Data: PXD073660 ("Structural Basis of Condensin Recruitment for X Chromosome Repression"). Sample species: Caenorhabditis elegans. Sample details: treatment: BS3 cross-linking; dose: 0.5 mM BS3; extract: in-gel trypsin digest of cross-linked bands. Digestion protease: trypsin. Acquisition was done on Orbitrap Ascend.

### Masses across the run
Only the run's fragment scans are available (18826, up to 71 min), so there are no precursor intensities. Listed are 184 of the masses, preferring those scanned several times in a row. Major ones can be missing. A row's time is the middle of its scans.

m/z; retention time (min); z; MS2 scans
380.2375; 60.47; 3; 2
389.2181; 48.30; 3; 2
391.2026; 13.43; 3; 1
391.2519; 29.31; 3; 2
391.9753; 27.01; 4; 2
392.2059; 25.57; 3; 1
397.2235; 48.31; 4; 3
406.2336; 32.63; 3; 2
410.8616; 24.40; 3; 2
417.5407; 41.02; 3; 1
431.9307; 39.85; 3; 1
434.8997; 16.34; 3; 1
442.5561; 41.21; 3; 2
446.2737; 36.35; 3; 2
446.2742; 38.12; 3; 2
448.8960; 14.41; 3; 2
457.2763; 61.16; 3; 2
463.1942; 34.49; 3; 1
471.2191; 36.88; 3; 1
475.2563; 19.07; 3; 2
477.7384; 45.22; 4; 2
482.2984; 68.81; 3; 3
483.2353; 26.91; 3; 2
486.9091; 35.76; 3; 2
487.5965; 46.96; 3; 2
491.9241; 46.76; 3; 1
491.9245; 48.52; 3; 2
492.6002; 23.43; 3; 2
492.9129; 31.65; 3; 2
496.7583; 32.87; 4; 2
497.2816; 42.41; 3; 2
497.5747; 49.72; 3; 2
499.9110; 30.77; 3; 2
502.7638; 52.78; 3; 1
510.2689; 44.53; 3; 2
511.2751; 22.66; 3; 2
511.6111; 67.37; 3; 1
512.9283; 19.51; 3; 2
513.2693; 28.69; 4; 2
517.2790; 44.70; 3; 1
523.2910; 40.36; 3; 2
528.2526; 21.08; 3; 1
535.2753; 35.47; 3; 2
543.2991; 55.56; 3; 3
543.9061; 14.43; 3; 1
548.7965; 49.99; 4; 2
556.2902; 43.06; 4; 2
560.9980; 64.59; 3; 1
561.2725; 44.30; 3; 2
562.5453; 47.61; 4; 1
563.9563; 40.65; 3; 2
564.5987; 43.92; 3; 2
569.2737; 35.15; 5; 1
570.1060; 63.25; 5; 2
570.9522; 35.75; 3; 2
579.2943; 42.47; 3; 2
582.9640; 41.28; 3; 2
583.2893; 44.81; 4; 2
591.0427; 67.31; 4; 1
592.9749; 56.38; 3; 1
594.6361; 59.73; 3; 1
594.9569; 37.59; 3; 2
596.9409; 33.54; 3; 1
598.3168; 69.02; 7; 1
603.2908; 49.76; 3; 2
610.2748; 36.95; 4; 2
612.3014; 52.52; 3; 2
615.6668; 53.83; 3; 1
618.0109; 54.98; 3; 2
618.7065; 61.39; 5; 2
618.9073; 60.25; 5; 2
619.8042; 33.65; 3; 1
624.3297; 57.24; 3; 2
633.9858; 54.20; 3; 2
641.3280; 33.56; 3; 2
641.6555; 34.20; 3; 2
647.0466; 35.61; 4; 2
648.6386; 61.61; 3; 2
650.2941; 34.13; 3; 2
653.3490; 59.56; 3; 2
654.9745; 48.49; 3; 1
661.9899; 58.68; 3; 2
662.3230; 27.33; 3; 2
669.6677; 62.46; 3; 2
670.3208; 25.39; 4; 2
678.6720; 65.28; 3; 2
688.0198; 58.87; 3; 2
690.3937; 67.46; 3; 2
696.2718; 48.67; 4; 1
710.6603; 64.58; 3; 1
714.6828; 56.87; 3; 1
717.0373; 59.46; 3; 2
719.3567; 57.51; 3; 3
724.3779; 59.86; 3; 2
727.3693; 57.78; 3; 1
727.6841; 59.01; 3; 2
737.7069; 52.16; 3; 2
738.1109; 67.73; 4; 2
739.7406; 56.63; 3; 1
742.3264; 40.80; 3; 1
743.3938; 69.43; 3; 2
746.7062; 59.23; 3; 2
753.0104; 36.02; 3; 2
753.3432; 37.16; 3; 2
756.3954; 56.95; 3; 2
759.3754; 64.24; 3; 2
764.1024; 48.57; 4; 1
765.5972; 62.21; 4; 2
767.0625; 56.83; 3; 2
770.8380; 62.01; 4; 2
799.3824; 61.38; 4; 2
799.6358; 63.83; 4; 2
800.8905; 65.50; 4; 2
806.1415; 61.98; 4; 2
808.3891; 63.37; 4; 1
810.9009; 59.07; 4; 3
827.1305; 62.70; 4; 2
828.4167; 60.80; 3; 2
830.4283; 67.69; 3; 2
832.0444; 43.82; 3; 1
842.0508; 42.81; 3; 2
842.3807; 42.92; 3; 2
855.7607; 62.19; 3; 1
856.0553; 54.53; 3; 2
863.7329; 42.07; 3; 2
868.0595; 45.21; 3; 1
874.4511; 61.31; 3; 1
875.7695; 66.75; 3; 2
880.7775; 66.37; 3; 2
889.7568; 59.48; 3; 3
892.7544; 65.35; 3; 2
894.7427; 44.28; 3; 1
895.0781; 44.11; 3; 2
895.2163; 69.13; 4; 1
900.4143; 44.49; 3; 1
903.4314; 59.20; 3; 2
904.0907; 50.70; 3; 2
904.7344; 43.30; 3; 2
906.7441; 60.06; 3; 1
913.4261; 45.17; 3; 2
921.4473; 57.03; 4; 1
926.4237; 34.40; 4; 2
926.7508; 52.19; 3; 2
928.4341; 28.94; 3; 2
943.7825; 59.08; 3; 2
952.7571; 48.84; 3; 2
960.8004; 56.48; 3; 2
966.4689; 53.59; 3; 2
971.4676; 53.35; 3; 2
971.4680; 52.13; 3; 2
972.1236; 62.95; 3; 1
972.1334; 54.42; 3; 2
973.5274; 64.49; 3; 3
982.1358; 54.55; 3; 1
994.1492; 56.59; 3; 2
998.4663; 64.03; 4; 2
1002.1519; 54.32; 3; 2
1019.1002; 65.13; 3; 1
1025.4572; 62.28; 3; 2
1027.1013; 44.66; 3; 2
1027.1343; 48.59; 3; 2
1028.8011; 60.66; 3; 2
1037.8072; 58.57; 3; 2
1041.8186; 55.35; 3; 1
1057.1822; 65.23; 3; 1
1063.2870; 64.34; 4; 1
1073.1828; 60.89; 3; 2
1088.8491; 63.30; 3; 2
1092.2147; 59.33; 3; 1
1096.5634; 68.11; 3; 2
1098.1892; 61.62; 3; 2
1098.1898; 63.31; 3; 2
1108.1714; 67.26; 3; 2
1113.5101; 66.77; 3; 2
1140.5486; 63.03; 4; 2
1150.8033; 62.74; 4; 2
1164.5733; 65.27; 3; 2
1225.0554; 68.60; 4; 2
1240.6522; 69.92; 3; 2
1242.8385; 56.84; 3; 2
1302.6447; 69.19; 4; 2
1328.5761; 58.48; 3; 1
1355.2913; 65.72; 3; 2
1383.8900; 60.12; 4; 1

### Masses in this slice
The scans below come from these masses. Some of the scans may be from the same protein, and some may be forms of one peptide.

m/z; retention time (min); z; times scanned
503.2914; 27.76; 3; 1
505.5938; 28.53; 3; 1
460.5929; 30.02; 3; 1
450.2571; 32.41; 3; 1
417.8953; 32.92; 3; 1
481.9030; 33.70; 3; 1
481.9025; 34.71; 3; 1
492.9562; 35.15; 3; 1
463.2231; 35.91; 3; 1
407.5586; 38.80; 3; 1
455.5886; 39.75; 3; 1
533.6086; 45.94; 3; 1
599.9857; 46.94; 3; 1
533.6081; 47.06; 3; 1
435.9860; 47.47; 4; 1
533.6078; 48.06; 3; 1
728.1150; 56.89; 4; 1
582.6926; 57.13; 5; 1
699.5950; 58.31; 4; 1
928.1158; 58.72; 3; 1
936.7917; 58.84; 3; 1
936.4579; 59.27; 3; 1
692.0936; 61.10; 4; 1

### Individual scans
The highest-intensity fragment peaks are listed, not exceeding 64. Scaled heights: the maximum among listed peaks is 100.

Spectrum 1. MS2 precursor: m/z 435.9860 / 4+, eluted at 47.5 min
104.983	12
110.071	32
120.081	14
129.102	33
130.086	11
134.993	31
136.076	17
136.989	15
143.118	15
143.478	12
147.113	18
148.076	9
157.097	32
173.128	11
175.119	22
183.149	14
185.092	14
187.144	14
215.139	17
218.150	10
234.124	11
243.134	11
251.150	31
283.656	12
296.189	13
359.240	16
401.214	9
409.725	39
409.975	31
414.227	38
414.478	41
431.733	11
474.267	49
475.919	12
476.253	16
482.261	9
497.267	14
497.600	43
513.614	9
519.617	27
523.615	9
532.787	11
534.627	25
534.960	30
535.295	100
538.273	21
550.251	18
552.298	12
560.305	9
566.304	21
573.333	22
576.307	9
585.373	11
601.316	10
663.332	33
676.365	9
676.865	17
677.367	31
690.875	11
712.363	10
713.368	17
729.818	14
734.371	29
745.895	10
Peak annotations: [(147.11, "y1 +K"), (218.15, "y2 +A"), (482.26, "y8++"), (532.79, "y9++ +T"), (601.32, "y10++ +H"), (401.21, "y10+++"), (519.62, "y13+++ +LEI"), (414.23, "y14++++ +P"), (185.09, "b2 +SP"), (677.37, "b6"), (129.10, "y1-H2O"), (130.09, "y1-NH3"), (713.37, "y12-H2O++"), (157.10, "a2"), (431.73, "p-NH3++++"), (110.07, "imm. H"), (414.48, "y14++++ isotope")]
Assignment: SPLEIHTIEDM(ox)IKAK, probability 90%
Source protein: Condensin complex subunit dpy-26 (dpy-26, G5EGE9)

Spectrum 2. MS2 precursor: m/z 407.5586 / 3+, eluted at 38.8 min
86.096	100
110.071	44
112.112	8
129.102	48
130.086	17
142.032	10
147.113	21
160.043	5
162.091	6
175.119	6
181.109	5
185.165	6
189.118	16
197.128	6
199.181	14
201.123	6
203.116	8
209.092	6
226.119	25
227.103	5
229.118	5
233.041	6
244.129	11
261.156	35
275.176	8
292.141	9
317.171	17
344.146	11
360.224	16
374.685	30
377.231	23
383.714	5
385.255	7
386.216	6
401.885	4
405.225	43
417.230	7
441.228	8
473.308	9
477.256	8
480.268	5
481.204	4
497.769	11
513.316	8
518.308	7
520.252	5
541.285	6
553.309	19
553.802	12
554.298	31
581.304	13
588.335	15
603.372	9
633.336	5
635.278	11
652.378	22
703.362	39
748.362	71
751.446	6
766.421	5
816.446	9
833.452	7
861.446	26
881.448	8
Peak annotations: [(147.11, "y1 +K"), (261.16, "y2 +N"), (360.22, "y3 +V"), (473.31, "y4 +I"), (588.34, "y5 +D"), (703.36, "y6 +D"), (816.45, "y7 +I"), (477.26, "y8++ +H"), (541.29, "y10++ +GA"), (197.13, "b2 +(+26)-IG"), (405.23, "b4 +AH"), (203.12, "b4++"), (518.31, "b5 +I"), (633.34, "b6 +D"), (317.17, "b6++"), (748.36, "b7 +D"), (374.69, "b7++"), (861.45, "b8 +I"), (129.10, "y1-H2O"), (130.09, "y1-NH3"), (244.13, "y2-NH3"), (112.11, "a1"), (377.23, "a4"), (833.45, "a8"), (401.89, "p-NH3+++"), (201.12, "internal-ID-CO"), (229.12, "internal-ID"), (344.15, "internal-IDD"), (481.20, "internal-HIDD"), (86.10, "imm. L/I"), (110.07, "imm. H")]
Assignment: (+26)-IGAHIDDIVNK, probability 85%
Source protein: Condensin complex subunit dpy-26 (dpy-26, G5EGE9)

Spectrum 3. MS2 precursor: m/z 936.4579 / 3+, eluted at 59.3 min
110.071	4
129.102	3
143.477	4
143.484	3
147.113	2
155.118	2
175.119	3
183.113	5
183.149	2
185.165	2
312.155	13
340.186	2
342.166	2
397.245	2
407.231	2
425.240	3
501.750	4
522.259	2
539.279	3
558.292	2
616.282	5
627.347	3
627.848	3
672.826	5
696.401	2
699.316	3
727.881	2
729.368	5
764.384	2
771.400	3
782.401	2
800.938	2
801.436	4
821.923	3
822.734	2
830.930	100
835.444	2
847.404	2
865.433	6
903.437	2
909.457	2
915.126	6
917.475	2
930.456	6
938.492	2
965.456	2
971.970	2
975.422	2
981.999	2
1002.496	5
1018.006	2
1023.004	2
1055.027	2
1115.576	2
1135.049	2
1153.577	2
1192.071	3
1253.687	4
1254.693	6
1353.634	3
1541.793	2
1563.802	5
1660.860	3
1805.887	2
Peak annotations: [(147.11, "y1 +K"), (407.23, "y3 +M(ox)I"), (522.26, "y4 +D"), (764.38, "y6 +IE"), (865.43, "y7 +T"), (1002.50, "y8 +H"), (501.75, "y8++"), (1115.58, "y9 +I"), (558.29, "y9++"), (727.88, "y12++ +PLE"), (1541.79, "y13 +S"), (771.40, "y13++"), (835.44, "y14++ +K"), (1055.03, "y17++ +FEY"), (1135.05, "y18++ +C(cam)"), (1192.07, "y19++ +N"), (183.11, "b2 +(+26)-VG"), (312.16, "b3 +E"), (425.24, "b4 +L"), (539.28, "b5 +N"), (699.32, "b6 +C(cam)"), (975.42, "b8 +FE"), (1805.89, "b15"), (903.44, "b15++"), (971.97, "b16++ +H"), (129.10, "y1-H2O"), (801.44, "y7-CH4SO"), (938.49, "y8-CH4SO"), (155.12, "a2"), (397.25, "a4"), (915.13, "p-CH4SO+++"), (930.46, "p-H2O+++"), (340.19, "internal-PLE"), (110.07, "imm. H")]
Assignment: (+26)-VGELNC(cam)FEYKSPLEIHTIEDM(ox)IK, probability 85%
Source protein: Condensin complex subunit dpy-26 (dpy-26, G5EGE9)

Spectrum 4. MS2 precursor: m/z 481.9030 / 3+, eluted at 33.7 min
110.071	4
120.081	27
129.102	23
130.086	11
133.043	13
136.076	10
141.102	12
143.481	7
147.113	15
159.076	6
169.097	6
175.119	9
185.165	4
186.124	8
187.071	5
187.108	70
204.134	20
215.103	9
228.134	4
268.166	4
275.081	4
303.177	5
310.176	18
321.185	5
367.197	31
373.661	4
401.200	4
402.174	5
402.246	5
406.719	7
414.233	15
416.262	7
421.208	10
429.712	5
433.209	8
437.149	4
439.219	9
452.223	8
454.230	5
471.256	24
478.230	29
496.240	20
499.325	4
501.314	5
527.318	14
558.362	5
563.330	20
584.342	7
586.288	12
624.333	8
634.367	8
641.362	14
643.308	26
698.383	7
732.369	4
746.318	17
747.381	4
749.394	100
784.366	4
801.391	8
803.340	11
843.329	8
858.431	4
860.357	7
Peak annotations: [(147.11, "y1 +K"), (310.18, "y2 +Y"), (439.22, "y3 +E"), (586.29, "y4 +F"), (746.32, "y5 +C(cam)"), (373.66, "y5++"), (860.36, "y6 +N"), (186.12, "b1 +(cam)-K"), (471.26, "b4 +VGE"), (584.34, "b5 +L"), (698.38, "b6 +N"), (429.71, "b7++ +C(cam)"), (129.10, "y1-H2O"), (130.09, "y1-NH3"), (421.21, "y3-H2O"), (843.33, "y6-NH3"), (268.17, "b2-NH3"), (454.23, "b4-NH3"), (437.15, "internal-C(cam)FE"), (120.08, "imm. F"), (133.04, "imm. C(cam)"), (136.08, "imm. Y")]
Assignment: (cam)-KVGELNC(cam)FEYK, probability 50%; else K(cam)VGELNC(cam)FEYK, probability 20%
Source protein: Condensin complex subunit dpy-26 (dpy-26, G5EGE9), if the peptide is right

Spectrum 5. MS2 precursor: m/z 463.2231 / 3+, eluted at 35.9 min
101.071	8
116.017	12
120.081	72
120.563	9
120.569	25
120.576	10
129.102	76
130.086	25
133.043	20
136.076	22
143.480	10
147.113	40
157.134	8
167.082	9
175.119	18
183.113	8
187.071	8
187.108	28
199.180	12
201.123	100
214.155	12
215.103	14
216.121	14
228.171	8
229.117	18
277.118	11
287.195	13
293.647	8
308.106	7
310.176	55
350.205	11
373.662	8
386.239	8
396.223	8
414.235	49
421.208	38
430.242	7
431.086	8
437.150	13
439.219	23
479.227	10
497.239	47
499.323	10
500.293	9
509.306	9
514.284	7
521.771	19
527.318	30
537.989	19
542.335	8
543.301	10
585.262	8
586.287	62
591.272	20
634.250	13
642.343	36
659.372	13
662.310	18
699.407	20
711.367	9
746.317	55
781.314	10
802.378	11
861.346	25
Peak annotations: [(147.11, "y1 +K"), (310.18, "y2 +Y"), (439.22, "y3 +E"), (586.29, "y4 +F"), (293.65, "y4++"), (746.32, "y5 +C(cam)"), (373.66, "y5++"), (861.35, "y6 +N(deam)"), (228.17, "b2 +KV"), (414.24, "b4 +GE"), (527.32, "b5 +L"), (642.34, "b6 +N(deam)"), (802.38, "b7 +C(cam)"), (129.10, "y1-H2O"), (130.09, "y1-NH3"), (421.21, "y3-H2O"), (396.22, "b4-H2O"), (509.31, "b5-H2O"), (386.24, "a4"), (499.32, "a5"), (187.07, "internal-GE"), (201.12, "internal-LN(deam)-CO"), (229.12, "internal-LN(deam)"), (277.12, "internal-FE"), (308.11, "internal-C(cam)F"), (437.15, "internal-C(cam)FE"), (120.08, "imm. F"), (133.04, "imm. C(cam)"), (136.08, "imm. Y")]
Assignment: KVGELN(deam)C(cam)FEYK, probability 99%
Source protein: Condensin complex subunit dpy-26 (dpy-26, G5EGE9)

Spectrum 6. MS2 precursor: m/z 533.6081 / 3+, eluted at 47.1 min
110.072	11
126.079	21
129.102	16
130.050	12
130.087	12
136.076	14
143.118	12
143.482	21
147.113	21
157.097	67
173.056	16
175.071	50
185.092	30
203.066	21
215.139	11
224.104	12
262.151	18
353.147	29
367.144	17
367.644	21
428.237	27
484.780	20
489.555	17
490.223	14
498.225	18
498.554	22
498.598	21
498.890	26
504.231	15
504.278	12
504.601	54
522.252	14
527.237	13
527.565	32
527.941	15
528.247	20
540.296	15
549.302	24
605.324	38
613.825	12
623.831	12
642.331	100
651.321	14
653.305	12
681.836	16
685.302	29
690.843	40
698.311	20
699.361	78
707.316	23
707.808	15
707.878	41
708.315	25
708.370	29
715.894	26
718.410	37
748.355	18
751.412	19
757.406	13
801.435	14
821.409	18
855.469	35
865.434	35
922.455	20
Peak annotations: [(147.11, "y1 +K"), (522.25, "y4 +DM(ox)I"), (708.32, "y5 +E(cam)"), (821.41, "y6 +I"), (922.46, "y7 +T"), (651.32, "y10++ +EIH"), (707.88, "y11++ +L"), (504.60, "y12+++ +P"), (185.09, "b2 +SP"), (540.30, "b5 +LEI"), (129.10, "y1-H2O"), (130.09, "y1-NH3"), (757.41, "y6-CH4SO"), (642.33, "y10-H2O++"), (699.36, "y11-NH3++"), (157.10, "a2"), (527.94, "p-NH3+++"), (110.07, "imm. H")]
Assignment: SPLEIHTIE(cam)DM(ox)IK, probability 65%; else SPLEIHTIED(cam)M(ox)IK, probability 5%
Source protein: Condensin complex subunit dpy-26 (dpy-26, G5EGE9), if the peptide is right

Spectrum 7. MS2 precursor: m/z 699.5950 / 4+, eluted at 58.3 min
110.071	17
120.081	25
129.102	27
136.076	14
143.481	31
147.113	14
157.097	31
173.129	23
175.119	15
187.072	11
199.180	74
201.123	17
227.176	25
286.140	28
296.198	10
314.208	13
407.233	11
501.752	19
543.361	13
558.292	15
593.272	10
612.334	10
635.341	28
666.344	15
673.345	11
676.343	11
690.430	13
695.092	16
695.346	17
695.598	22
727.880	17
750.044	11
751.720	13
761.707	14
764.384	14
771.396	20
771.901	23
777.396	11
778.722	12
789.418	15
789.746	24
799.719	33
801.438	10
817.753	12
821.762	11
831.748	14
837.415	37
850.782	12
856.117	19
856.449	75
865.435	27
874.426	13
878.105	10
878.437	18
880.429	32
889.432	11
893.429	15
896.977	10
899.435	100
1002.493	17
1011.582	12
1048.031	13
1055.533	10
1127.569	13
Compared with scan 3, the neutral mass is about 12.00 Da lighter. Recurring here: scan 3's y3, y6, y7, y8, y8++, y9++, y12++ and y13++.
Peak annotations: [(147.11, "y1 +K"), (407.23, "y3 +M(ox)I"), (764.38, "y6 +IED"), (865.44, "y7 +T"), (1002.49, "y8 +H"), (501.75, "y8++"), (558.29, "y9++ +I"), (727.88, "y12++ +PLE"), (771.40, "y13++ +S"), (761.71, "y18+++"), (799.72, "y19+++ +N"), (837.42, "y20+++ +L"), (880.43, "y21+++ +E"), (899.44, "y22+++ +G"), (157.10, "b2 +VG"), (286.14, "b3 +E"), (801.44, "y7-CH4SO"), (129.10, "a2"), (695.09, "p-H2O++++"), (695.35, "p-NH3++++"), (187.07, "internal-GE"), (110.07, "imm. H"), (120.08, "imm. F"), (136.08, "imm. Y"), (695.60, "p-NH3++++ isotope"), (771.90, "y13++ isotope")]
Assignment: VGELNC(pam)FEYKSPLEIHTIEDM(ox)IK, probability 65%
Source protein: Condensin complex subunit dpy-26 (dpy-26, G5EGE9), if the peptide is right

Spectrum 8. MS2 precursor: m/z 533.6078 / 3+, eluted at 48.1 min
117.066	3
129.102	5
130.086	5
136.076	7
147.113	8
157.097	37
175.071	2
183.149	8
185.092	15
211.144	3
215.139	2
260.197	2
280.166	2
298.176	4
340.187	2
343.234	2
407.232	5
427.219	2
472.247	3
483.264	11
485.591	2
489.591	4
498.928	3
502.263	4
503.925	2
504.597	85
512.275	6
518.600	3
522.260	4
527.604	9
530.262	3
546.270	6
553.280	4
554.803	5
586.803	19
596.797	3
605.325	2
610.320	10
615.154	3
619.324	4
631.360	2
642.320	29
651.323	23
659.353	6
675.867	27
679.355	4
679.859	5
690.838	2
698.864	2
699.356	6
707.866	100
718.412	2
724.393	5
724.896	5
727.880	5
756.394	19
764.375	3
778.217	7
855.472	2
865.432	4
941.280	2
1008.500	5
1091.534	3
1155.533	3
Compared with scan 1, this peptide measures about 142.11 Da lighter. Recurring here: scan 1's b2 and y1. Moved by the same mass, divided by the ion's charge: scan 1's y10++ to 530.26 (y8++ here), y13+++ to 472.25 (y11+++ here).
Peak annotations: [(147.11, "y1 +K"), (260.20, "y2 +I"), (407.23, "y3 +M(ox)"), (522.26, "y4 +D"), (865.43, "y7 +TIE"), (530.26, "y8++ +H(cam)"), (586.80, "y9++ +I"), (651.32, "y10++ +E"), (707.87, "y11++ +L"), (472.25, "y11+++"), (756.39, "y12++ +P"), (504.60, "y12+++"), (185.09, "b2 +SP"), (298.18, "b3 +L"), (427.22, "b4 +E"), (596.80, "b10++"), (129.10, "y1-H2O"), (130.09, "y1-NH3"), (343.23, "y3-CH4SO"), (554.80, "y9-CH4SO++"), (619.32, "y10-CH4SO++"), (642.32, "y10-H2O++"), (675.87, "y11-CH4SO++"), (698.86, "y11-H2O++"), (699.36, "y11-NH3++"), (724.39, "y12-CH4SO++"), (280.17, "b3-H2O"), (157.10, "a2"), (512.28, "p-CH4SO+++"), (527.60, "p-H2O+++"), (183.15, "internal-PL-CO"), (211.14, "internal-PL"), (215.14, "internal-TI"), (340.19, "internal-PLE"), (724.90, "y12-CH4SO++ isotope")]
Assignment: SPLEIH(cam)TIEDM(ox)IK, probability 75%
Source protein: Condensin complex subunit dpy-26 (dpy-26, G5EGE9), if the peptide is right

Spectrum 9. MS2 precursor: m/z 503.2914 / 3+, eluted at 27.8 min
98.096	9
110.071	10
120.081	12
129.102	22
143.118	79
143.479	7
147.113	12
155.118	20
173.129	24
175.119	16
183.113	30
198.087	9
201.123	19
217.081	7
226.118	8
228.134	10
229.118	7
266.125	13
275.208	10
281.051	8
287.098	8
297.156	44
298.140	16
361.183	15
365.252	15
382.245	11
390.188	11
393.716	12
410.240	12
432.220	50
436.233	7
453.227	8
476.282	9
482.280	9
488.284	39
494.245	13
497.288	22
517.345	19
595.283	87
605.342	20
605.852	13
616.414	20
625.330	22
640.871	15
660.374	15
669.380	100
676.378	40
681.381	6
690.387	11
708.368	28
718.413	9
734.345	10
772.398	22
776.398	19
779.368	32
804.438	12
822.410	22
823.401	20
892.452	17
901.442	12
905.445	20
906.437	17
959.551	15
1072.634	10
Peak annotations: [(147.11, "y1 +K"), (275.21, "y2 +K"), (517.35, "y4 +NK"), (616.41, "y5 +V"), (365.25, "y6++ +I"), (959.55, "y8 +DD"), (1072.63, "y9 +I"), (640.87, "y11++ +AH"), (669.38, "y12++ +G"), (228.13, "b2 +(cam)-IG"), (436.23, "b4 +AH"), (779.37, "b7 +IDD"), (390.19, "b7++"), (892.45, "b8 +I"), (681.38, "b12++"), (129.10, "y1-H2O"), (660.37, "y12-H2O++"), (143.12, "a1"), (497.29, "p-H2O+++"), (266.13, "internal-GAH"), (110.07, "imm. H")]
Assignment: (cam)-IGAHIDDIVNKKK, probability 85%
Source protein: Condensin complex subunit dpy-26 (dpy-26, G5EGE9)

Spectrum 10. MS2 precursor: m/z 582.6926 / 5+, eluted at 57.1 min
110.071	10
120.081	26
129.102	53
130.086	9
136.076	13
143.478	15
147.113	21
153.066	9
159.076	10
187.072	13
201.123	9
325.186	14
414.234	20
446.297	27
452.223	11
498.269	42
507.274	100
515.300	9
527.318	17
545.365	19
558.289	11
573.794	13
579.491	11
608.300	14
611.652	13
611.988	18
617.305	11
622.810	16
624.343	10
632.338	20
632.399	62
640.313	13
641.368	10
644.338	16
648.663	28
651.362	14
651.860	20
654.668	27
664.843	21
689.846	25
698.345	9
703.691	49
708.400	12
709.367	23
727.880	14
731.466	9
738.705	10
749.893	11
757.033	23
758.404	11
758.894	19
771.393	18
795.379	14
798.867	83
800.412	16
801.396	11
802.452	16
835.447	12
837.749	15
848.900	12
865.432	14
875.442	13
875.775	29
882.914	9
Compared with scan 3, this peptide measures about 102.07 Da heavier. Shared peaks include scan 3's y1, y7, y9++, y12++, y13++ and y14++. Shifted by that mass: that scan's b3 to 414.23 (b4 here), b4 to 527.32 (b5 here), b5 to 641.37 (b6 here), b6 to 801.40 (b7 here).
Peak annotations: [(147.11, "y1 +K"), (865.43, "y7"), (558.29, "y9++ +IH"), (622.81, "y10++ +E"), (727.88, "y12++ +PL"), (771.39, "y13++ +S"), (835.45, "y14++ +K"), (611.65, "y15+++ +Y"), (654.67, "y16+++ +E"), (703.69, "y17+++ +F"), (757.03, "y18+++ +C(cam)"), (414.23, "b4"), (527.32, "b5 +L"), (641.37, "b6 +N"), (801.40, "b7 +C(cam)"), (129.10, "y1-H2O"), (130.09, "y1-NH3"), (110.07, "imm. H"), (120.08, "imm. F"), (136.08, "imm. Y"), (611.99, "y15+++ isotope")]
Assignment: KVGELNC(cam)FEYKSPLEIHTIEDM(ox)IK, probability 99%
Source protein: Condensin complex subunit dpy-26 (dpy-26, G5EGE9)
Likely interfering peptide: IADKNADDRFFTSDVSVSLVK (4+), giving y4 446.30, y5 545.37, y6 632.40, y7 731.47

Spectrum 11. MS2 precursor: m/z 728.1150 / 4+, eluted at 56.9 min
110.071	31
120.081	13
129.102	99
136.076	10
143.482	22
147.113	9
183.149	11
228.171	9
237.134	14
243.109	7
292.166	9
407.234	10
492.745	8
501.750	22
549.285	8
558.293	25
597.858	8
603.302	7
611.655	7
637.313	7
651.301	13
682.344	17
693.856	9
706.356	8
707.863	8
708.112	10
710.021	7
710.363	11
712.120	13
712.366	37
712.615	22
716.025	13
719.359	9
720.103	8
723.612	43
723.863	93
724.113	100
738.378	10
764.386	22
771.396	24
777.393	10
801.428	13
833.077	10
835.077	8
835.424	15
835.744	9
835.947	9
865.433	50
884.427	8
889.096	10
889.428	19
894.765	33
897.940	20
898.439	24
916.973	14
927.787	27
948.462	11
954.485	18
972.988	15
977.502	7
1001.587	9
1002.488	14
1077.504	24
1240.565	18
Same neutral mass as scan 10, in a different charge state and at about the same time. Recurring here: scan 10's y1, y7, y9++, y13++ and y15+++.
Peak annotations: [(147.11, "y1 +K"), (407.23, "y3 +M(ox)I"), (651.30, "y5 +ED"), (764.39, "y6 +I"), (865.43, "y7 +T"), (1002.49, "y8 +H"), (501.75, "y8++"), (558.29, "y9++ +I"), (771.40, "y13++"), (916.97, "y15++ +YK"), (611.66, "y15+++"), (894.77, "y22+++"), (927.79, "y23+++ +V"), (228.17, "b2 +KV"), (948.46, "b8"), (1077.50, "b9 +E"), (1240.57, "b10 +Y"), (897.94, "b15++"), (954.49, "b16++ +I"), (682.34, "b17+++ +H"), (716.03, "b18+++ +T"), (835.08, "b21+++ +IED"), (129.10, "y1-H2O"), (492.75, "y8-H2O++"), (549.29, "y9-H2O++"), (972.99, "y16-NH3++"), (889.43, "b15-NH3++"), (712.12, "p-CH4SO++++"), (723.61, "p-H2O++++"), (723.86, "p-NH3++++"), (292.17, "internal-YK"), (110.07, "imm. H"), (120.08, "imm. F"), (136.08, "imm. Y"), (712.37, "p-CH4SO++++ isotope"), (712.62, "p-CH4SO++++ 2nd isotope"), (724.11, "p-NH3++++ isotope"), (898.44, "b15++ isotope")]
Assignment: KVGELNC(cam)FEYKSPLEIHTIEDM(ox)IK, probability 99%
Source protein: Condensin complex subunit dpy-26 (dpy-26, G5EGE9)

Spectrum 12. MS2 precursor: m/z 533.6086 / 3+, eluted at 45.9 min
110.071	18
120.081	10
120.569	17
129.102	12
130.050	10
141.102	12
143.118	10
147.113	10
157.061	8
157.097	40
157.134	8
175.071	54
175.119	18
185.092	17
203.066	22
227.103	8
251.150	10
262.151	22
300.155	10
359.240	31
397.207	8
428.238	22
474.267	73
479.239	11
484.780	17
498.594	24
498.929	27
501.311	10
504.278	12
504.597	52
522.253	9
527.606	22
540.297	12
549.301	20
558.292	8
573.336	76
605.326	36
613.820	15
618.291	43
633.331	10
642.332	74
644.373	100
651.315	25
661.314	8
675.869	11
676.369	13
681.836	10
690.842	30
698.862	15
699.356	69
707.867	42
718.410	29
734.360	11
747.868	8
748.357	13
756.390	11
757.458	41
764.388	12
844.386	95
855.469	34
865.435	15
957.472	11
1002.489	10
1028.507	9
Relative to scan 10, this peptide measures about 1310.62 Da lighter. The peaks in common include that scan's y1, y7 and y9++.
Peak annotations: [(147.11, "y1 +K"), (522.25, "y4 +DM(ox)I"), (764.39, "y6 +IE"), (865.44, "y7 +T"), (1002.49, "y8 +H"), (558.29, "y9++ +I"), (707.87, "y11++ +LE(cam)"), (756.39, "y12++ +P"), (504.60, "y12+++"), (185.09, "b2 +SP"), (129.10, "y1-H2O"), (675.87, "y11-CH4SO++"), (698.86, "y11-H2O++"), (699.36, "y11-NH3++"), (661.31, "b11-H2O++"), (157.10, "a2"), (527.61, "p-H2O+++"), (397.21, "internal-PLE(cam)"), (110.07, "imm. H"), (676.37, "y11-CH4SO++ isotope")]
Assignment: SPLE(cam)IHTIEDM(ox)IK, probability 70%; else SPLEIH(cam)TIEDM(ox)IK, probability 5%
Source protein: Condensin complex subunit dpy-26 (dpy-26, G5EGE9), if the peptide is right

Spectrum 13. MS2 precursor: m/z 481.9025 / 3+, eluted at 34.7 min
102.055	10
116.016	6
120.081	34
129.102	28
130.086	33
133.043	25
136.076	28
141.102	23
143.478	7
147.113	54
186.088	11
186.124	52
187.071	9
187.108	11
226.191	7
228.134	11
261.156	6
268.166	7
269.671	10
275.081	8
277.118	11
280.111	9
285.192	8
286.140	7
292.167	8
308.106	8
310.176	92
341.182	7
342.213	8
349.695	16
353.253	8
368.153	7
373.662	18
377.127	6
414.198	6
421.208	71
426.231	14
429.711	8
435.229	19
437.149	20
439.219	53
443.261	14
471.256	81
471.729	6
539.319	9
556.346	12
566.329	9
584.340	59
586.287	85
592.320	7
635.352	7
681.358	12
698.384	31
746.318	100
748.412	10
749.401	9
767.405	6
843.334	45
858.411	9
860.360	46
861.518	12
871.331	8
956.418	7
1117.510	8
Against scan 5, the neutral mass is about 56.04 Da heavier. Shared peaks include scan 5's y1, y2, y3, y4, y5 and y5++. Moved by the same mass: scan 5's b6 to 698.38, b7 to 858.41.
Peak annotations: [(147.11, "y1 +K"), (310.18, "y2 +Y"), (439.22, "y3 +E"), (586.29, "y4 +F"), (746.32, "y5 +C(cam)"), (373.66, "y5++"), (860.36, "y6 +N"), (186.12, "b1 +(cam)-K"), (285.19, "b2 +V"), (342.21, "b3 +G"), (471.26, "b4 +E"), (584.34, "b5 +L"), (698.38, "b6 +N"), (349.70, "b6++"), (858.41, "b7 +C(cam)"), (429.71, "b7++"), (129.10, "y1-H2O"), (130.09, "y1-NH3"), (292.17, "y2-H2O"), (421.21, "y3-H2O"), (843.33, "y6-NH3"), (956.42, "y7-NH3"), (268.17, "b2-NH3"), (566.33, "b5-H2O"), (681.36, "b6-NH3"), (341.18, "b6-NH3++"), (443.26, "a4"), (556.35, "a5"), (187.07, "internal-GE"), (228.13, "internal-LN"), (275.08, "internal-NC(cam)"), (277.12, "internal-FE"), (280.11, "internal-C(cam)F-CO"), (286.14, "internal-VGE"), (308.11, "internal-C(cam)F"), (414.20, "internal-GELN"), (437.15, "internal-C(cam)FE"), (102.06, "imm. E"), (120.08, "imm. F"), (133.04, "imm. C(cam)"), (136.08, "imm. Y")]
Assignment: (cam)-KVGELNC(cam)FEYK, probability 55%; else K(cam)VGELNC(cam)FEYK, probability 35%
Source protein: Condensin complex subunit dpy-26 (dpy-26, G5EGE9)

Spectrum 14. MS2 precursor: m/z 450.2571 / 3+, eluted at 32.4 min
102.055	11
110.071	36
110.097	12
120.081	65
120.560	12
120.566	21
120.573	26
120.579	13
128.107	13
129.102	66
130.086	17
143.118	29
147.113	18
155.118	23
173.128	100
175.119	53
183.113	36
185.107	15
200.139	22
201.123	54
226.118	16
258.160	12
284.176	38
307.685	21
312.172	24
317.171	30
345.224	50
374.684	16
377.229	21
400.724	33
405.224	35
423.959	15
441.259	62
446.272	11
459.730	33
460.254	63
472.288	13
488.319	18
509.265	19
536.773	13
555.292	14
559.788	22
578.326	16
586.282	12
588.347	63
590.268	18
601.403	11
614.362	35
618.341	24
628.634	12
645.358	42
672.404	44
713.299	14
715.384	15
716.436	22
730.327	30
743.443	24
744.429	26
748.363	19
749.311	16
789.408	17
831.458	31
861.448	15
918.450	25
Peak annotations: [(147.11, "y1 +K"), (488.32, "y4 +VNK"), (601.40, "y5 +I"), (716.44, "y6 +D"), (831.46, "y7 +D"), (405.22, "b4"), (317.17, "b6++ +ID"), (748.36, "b7 +D"), (374.68, "b7++"), (861.45, "b8 +I"), (129.10, "y1-H2O"), (130.09, "y1-NH3"), (377.23, "a4"), (110.07, "imm. H")]
Assignment: (+26)-IGAHIDDIVNKK, probability 30%
Source protein: Condensin complex subunit dpy-26 (dpy-26, G5EGE9), if the peptide is right

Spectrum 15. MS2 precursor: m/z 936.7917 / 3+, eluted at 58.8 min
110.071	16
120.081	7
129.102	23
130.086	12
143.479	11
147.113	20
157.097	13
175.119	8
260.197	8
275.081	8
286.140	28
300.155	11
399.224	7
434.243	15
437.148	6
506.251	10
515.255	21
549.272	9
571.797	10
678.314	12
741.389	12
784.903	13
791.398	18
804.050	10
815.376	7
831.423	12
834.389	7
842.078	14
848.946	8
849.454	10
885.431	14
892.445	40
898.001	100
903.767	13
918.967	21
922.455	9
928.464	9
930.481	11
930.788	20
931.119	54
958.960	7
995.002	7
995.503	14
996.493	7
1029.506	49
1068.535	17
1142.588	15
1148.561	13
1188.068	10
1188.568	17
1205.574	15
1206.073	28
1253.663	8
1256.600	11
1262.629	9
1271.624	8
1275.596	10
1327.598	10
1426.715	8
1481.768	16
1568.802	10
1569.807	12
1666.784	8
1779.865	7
Peak annotations: -
Assignment: unidentified

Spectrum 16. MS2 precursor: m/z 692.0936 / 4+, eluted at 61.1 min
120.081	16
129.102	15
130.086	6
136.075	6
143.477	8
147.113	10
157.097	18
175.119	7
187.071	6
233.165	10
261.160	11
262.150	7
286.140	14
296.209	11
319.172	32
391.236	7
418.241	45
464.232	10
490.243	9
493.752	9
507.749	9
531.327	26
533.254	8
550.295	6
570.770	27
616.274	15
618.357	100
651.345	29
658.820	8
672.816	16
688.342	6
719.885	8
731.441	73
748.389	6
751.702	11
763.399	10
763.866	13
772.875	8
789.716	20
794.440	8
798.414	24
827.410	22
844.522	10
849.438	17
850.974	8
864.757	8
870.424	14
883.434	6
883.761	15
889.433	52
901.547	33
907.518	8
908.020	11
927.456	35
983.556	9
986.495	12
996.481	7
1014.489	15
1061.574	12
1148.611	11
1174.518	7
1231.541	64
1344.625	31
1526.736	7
Peak annotations: [(147.11, "y1 +K"), (391.24, "y3 +MI"), (748.39, "y6 +IED"), (849.44, "y7 +T"), (986.50, "y8 +H"), (493.75, "y8++"), (550.30, "y9++ +I"), (719.89, "y12++ +PLE"), (763.40, "y13++ +S"), (751.70, "y18+++"), (789.72, "y19+++ +N"), (827.41, "y20+++ +L"), (870.42, "y21+++ +E"), (889.43, "y22+++ +G"), (157.10, "b2 +VG"), (286.14, "b3 +E"), (130.09, "y1-NH3"), (129.10, "a2"), (120.08, "imm. F"), (136.08, "imm. Y")]
Assignment: VGELNC(cam)FEYKSPLEIHTIEDMIK, probability 99%
Source protein: Condensin complex subunit dpy-26 (dpy-26, G5EGE9)

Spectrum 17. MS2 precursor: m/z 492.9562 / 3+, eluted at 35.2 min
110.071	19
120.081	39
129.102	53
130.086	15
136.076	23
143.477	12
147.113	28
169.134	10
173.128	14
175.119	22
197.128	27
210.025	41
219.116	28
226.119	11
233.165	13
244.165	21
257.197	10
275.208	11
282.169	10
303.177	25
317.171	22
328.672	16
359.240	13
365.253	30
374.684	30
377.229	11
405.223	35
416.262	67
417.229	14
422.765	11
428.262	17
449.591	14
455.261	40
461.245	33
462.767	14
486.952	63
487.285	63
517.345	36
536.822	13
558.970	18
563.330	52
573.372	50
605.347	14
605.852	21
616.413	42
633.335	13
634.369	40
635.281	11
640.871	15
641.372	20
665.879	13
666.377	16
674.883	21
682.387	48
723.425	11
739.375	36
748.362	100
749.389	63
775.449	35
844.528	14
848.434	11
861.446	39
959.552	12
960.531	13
Peak annotations: -
Assignment: none found

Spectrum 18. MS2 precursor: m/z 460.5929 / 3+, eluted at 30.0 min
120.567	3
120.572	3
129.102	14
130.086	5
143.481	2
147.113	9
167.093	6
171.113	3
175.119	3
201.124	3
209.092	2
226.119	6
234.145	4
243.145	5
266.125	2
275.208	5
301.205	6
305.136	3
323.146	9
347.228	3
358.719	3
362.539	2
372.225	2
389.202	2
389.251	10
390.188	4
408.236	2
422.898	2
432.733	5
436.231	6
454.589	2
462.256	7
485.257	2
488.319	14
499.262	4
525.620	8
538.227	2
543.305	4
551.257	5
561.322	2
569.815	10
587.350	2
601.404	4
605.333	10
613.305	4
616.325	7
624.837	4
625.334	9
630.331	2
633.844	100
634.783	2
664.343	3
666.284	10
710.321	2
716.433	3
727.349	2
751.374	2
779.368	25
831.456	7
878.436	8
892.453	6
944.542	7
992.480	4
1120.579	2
Relative to scan 9, this peptide measures about 128.10 Da lighter. The peaks in common include scan 9's b4, b7, b7++, b8, y1 and y2. Moved by the same mass, divided by the ion's charge: that scan's y4 to 389.25 (y3 here), y5 to 488.32 (y4 here), y6++ to 301.21 (y5++ here), y8 to 831.46 (y7 here), y9 to 944.54 (y8 here).
Peak annotations: [(147.11, "y1 +K"), (275.21, "y2 +K"), (389.25, "y3 +N"), (488.32, "y4 +V"), (601.40, "y5 +I"), (301.21, "y5++"), (716.43, "y6 +D"), (358.72, "y6++"), (831.46, "y7 +D"), (944.54, "y8 +I"), (569.82, "y9++ +H(cam)"), (605.33, "y10++ +A"), (633.84, "y11++ +G"), (422.90, "y11+++"), (171.11, "b2 +IG"), (436.23, "b4 +AH(cam)"), (664.34, "b6 +ID"), (779.37, "b7 +D"), (390.19, "b7++"), (892.45, "b8 +I"), (129.10, "y1-H2O"), (130.09, "y1-NH3"), (372.23, "y3-NH3"), (624.84, "y11-H2O++"), (625.33, "y11-NH3++"), (408.24, "a4"), (751.37, "a7"), (454.59, "p-H2O+++"), (243.15, "internal-NK"), (266.13, "internal-AH(cam)"), (323.15, "internal-GAH(cam)"), (538.23, "internal-H(cam)IDD")]
Assignment: IGAH(cam)IDDIVNKK, probability 90%
Source protein: Condensin complex subunit dpy-26 (dpy-26, G5EGE9)

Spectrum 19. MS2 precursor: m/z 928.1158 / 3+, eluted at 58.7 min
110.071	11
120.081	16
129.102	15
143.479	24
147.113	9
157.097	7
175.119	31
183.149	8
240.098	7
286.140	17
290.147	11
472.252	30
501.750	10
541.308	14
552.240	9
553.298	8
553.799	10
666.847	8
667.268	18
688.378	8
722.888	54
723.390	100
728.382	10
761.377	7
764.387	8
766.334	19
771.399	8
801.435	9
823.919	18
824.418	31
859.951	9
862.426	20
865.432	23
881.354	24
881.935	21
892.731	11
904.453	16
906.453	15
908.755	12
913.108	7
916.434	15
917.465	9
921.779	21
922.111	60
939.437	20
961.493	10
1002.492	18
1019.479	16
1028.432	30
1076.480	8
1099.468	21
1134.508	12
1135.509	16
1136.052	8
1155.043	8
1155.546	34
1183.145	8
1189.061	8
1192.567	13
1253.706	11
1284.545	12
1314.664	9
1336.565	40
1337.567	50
Relative to scan 16, this peptide measures about 16.98 Da heavier. Shared peaks include scan 16's b2, b3 and y1.
Peak annotations: [(147.11, "y1 +K"), (764.39, "y6"), (865.43, "y7 +T"), (1002.49, "y8 +H"), (501.75, "y8++"), (771.40, "y13++"), (1192.57, "y19++"), (157.10, "b2 +VG"), (286.14, "b3 +E"), (801.44, "y7-CH4SO"), (129.10, "a2"), (922.11, "p-H2O+++"), (110.07, "imm. H"), (120.08, "imm. F")]
Assignment: VGELN(deam)C(cam)FEYKSPLEIHTIEDM(ox)IK, probability 60%
Source protein: Condensin complex subunit dpy-26 (dpy-26, G5EGE9), if the peptide is right

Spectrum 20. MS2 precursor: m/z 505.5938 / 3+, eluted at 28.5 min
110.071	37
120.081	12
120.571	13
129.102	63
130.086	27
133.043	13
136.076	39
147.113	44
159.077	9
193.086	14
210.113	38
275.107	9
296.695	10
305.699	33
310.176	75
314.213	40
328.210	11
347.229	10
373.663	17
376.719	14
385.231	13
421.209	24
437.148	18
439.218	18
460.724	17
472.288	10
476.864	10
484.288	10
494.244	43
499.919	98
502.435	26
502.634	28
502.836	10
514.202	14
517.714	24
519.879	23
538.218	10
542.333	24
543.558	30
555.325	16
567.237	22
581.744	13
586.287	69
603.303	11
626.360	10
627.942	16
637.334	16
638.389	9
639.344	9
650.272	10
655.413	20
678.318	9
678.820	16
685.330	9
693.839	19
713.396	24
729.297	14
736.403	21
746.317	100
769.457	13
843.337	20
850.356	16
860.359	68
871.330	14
Compared with scan 5, this peptide measures about 127.11 Da heavier. Recurring here: that scan's y1, y2, y3, y4, y5 and y5++. Shifted by that mass: scan 5's b6 to 769.46 (b7 here).
Peak annotations: [(147.11, "y1 +K"), (310.18, "y2 +Y"), (439.22, "y3 +E"), (586.29, "y4 +F"), (746.32, "y5 +C(cam)"), (373.66, "y5++"), (860.36, "y6 +N"), (693.84, "y11++"), (129.10, "b2++ +KK"), (542.33, "b5 +VGE"), (655.41, "b6 +L"), (328.21, "b6++"), (769.46, "b7 +N"), (385.23, "b7++"), (603.30, "b10++ +C(cam)FE"), (130.09, "y1-NH3"), (421.21, "y3-H2O"), (729.30, "y5-NH3"), (843.34, "y6-NH3"), (685.33, "y11-NH3++"), (638.39, "b6-NH3"), (376.72, "b7-NH3++"), (499.92, "p-NH3+++"), (437.15, "internal-C(cam)FE"), (120.08, "imm. F"), (133.04, "imm. C(cam)"), (136.08, "imm. Y")]
Assignment: KKVGELNC(cam)FEYK, probability 99%
Source protein: Condensin complex subunit dpy-26 (dpy-26, G5EGE9)

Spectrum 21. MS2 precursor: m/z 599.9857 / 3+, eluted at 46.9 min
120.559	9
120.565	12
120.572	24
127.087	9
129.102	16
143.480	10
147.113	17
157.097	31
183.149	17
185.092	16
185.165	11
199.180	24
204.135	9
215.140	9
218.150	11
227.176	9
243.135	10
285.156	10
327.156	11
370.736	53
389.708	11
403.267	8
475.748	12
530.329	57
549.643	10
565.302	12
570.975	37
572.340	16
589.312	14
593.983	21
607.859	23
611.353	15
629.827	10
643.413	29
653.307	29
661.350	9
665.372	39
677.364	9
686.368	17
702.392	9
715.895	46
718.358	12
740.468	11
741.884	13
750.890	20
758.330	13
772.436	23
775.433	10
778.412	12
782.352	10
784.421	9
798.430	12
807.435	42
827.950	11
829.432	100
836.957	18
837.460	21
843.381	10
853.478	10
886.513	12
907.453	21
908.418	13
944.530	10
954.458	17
Against scan 1, the neutral mass is about 57.02 Da heavier. Recurring here: scan 1's b2, b6, y1 and y2. Moved by the same mass, divided by the ion's charge: that scan's y10++ to 629.83.
Peak annotations: [(147.11, "y1 +K"), (218.15, "y2 +A"), (403.27, "y3 +K(cam)"), (907.45, "y7"), (629.83, "y10++ +HTI"), (686.37, "y11++ +I"), (750.89, "y12++ +E"), (807.44, "y13++ +L"), (570.98, "y14+++ +P"), (185.09, "b2 +SP"), (677.36, "b6"), (778.41, "b7 +T"), (389.71, "b7++"), (129.10, "y1-H2O"), (741.88, "y12-H2O++"), (775.43, "y13-CH4SO++"), (798.43, "y13-H2O++"), (157.10, "a2"), (593.98, "p-H2O+++")]
Assignment: SPLEIHTIEDM(ox)IK(cam)AK, probability 85%
Source protein: Condensin complex subunit dpy-26 (dpy-26, G5EGE9)

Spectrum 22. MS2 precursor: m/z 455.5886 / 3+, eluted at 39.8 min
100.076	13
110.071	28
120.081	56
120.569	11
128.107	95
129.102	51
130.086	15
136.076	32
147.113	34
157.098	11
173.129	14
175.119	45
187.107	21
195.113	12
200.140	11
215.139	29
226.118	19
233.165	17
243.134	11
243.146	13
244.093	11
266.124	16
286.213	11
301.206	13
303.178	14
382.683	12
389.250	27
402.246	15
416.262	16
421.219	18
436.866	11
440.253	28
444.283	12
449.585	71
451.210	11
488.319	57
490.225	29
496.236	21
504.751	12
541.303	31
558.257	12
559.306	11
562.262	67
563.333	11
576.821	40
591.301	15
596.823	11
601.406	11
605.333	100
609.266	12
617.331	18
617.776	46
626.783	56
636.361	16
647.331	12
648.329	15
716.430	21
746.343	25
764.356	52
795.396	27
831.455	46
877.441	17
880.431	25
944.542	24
Relative to scan 18, the neutral mass is about 15.01 Da lighter. Shared peaks include that scan's y1, y3, y4, y5, y5++, y6, y7 and y8. Moved by the same mass, divided by the ion's charge: scan 18's b4 to 421.22, b7 to 764.36, b7++ to 382.68, b8 to 877.44.
Peak annotations: [(147.11, "y1 +K"), (389.25, "y3 +NK"), (488.32, "y4 +V"), (601.41, "y5 +I"), (301.21, "y5++"), (716.43, "y6 +D"), (831.46, "y7 +D"), (944.54, "y8 +I"), (541.30, "y9++ +H"), (576.82, "y10++ +A"), (605.33, "y11++ +G"), (421.22, "b4"), (764.36, "b7 +IDD"), (382.68, "b7++"), (877.44, "b8 +I"), (129.10, "y1-H2O"), (130.09, "y1-NH3"), (596.82, "y11-NH3++"), (195.11, "b2-H2O"), (746.34, "b7-H2O"), (128.11, "a1"), (449.59, "p-H2O+++"), (243.15, "internal-NK"), (266.12, "internal-GAH"), (110.07, "imm. H")]
Assignment: (ac)-IGAHIDDIVNKK, probability 85%
Source protein: Condensin complex subunit dpy-26 (dpy-26, G5EGE9)

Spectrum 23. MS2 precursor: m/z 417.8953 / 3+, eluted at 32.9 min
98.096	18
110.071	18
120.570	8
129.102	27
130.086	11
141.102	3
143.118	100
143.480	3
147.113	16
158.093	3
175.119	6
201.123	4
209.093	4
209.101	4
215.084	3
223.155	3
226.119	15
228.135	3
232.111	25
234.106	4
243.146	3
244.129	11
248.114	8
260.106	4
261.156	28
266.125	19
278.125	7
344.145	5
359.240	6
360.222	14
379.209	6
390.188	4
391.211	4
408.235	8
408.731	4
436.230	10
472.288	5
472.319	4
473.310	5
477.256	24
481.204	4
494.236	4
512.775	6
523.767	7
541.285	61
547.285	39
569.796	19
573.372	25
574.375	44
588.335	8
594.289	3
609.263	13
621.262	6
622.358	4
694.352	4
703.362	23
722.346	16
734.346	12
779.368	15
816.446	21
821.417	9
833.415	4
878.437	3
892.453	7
Against scan 2, this peptide measures about 31.01 Da heavier. Shared peaks include scan 2's y2, y3, y4, y5, y6, y7, y8++ and y10++. Shifted by that mass, divided by the ion's charge: scan 2's b2 to 228.14, b4 to 436.23, b7 to 779.37, b7++ to 390.19, b8 to 892.45.
Peak annotations: [(147.11, "y1 +K"), (261.16, "y2 +N"), (360.22, "y3 +V"), (473.31, "y4 +I"), (588.34, "y5 +D"), (703.36, "y6 +D"), (816.45, "y7 +I"), (408.73, "y7++"), (477.26, "y8++ +H"), (512.78, "y9++ +A"), (541.29, "y10++ +G"), (228.14, "b2 +(cam)-IG"), (436.23, "b4 +AH"), (779.37, "b7 +IDD"), (390.19, "b7++"), (892.45, "b8 +I"), (129.10, "y1-H2O"), (130.09, "y1-NH3"), (243.15, "y2-H2O"), (244.13, "y2-NH3"), (143.12, "a1"), (408.24, "a4"), (209.10, "internal-AH"), (266.13, "internal-GAH"), (344.15, "internal-IDD"), (379.21, "internal-GAHI"), (481.20, "internal-HIDD"), (110.07, "imm. H")]
Assignment: (cam)-IGAHIDDIVNK, probability 70%
Source protein: Condensin complex subunit dpy-26 (dpy-26, G5EGE9), if the peptide is right

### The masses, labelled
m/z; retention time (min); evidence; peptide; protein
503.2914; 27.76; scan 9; (cam)-IGAHIDDIVNKKK; dpy-26
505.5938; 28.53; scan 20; KKVGELNC(cam)FEYK; dpy-26
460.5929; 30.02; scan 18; IGAH(cam)IDDIVNKK; dpy-26
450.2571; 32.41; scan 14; (+26)-IGAHIDDIVNKK (only a guess); dpy-26, if the peptide is right
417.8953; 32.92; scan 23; (cam)-IGAHIDDIVNK (uncertain); dpy-26, if the peptide is right
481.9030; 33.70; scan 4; (cam)-KVGELNC(cam)FEYK (uncertain); dpy-26, if the peptide is right
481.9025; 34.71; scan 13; (cam)-KVGELNC(cam)FEYK (site uncertain); dpy-26
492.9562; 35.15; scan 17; unassigned; -
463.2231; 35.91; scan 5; KVGELN(deam)C(cam)FEYK; dpy-26
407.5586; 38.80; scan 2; (+26)-IGAHIDDIVNK; dpy-26
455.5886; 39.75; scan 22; (ac)-IGAHIDDIVNKK; dpy-26
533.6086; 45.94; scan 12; SPLE(cam)IHTIEDM(ox)IK (uncertain); dpy-26, if the peptide is right
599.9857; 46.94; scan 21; SPLEIHTIEDM(ox)IK(cam)AK; dpy-26
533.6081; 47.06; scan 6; SPLEIHTIE(cam)DM(ox)IK (uncertain); dpy-26, if the peptide is right
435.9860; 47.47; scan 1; SPLEIHTIEDM(ox)IKAK; dpy-26
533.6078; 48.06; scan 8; SPLEIH(cam)TIEDM(ox)IK (uncertain); dpy-26, if the peptide is right
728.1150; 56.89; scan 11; KVGELNC(cam)FEYKSPLEIHTIEDM(ox)IK; dpy-26
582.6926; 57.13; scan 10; KVGELNC(cam)FEYKSPLEIHTIEDM(ox)IK; dpy-26
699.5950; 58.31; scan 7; VGELNC(pam)FEYKSPLEIHTIEDM(ox)IK (uncertain); dpy-26, if the peptide is right
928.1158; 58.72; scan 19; VGELN(deam)C(cam)FEYKSPLEIHTIEDM(ox)IK (uncertain); dpy-26, if the peptide is right
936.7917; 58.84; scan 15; unassigned; -
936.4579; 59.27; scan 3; (+26)-VGELNC(cam)FEYKSPLEIHTIEDM(ox)IK; dpy-26
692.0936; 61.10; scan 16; VGELNC(cam)FEYKSPLEIHTIEDMIK; dpy-26

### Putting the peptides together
- Scans 1, 2, 3, 5, 9, 10, 11, 13, 16, 18, 20, 21 and 22: 8 peptides of Condensin complex subunit dpy-26 (dpy-26, G5EGE9). These scans cover residues 54-91 of its 1263 residues. Scans 4, 6, 7, 8, 12, 14, 19 and 23 may belong here too.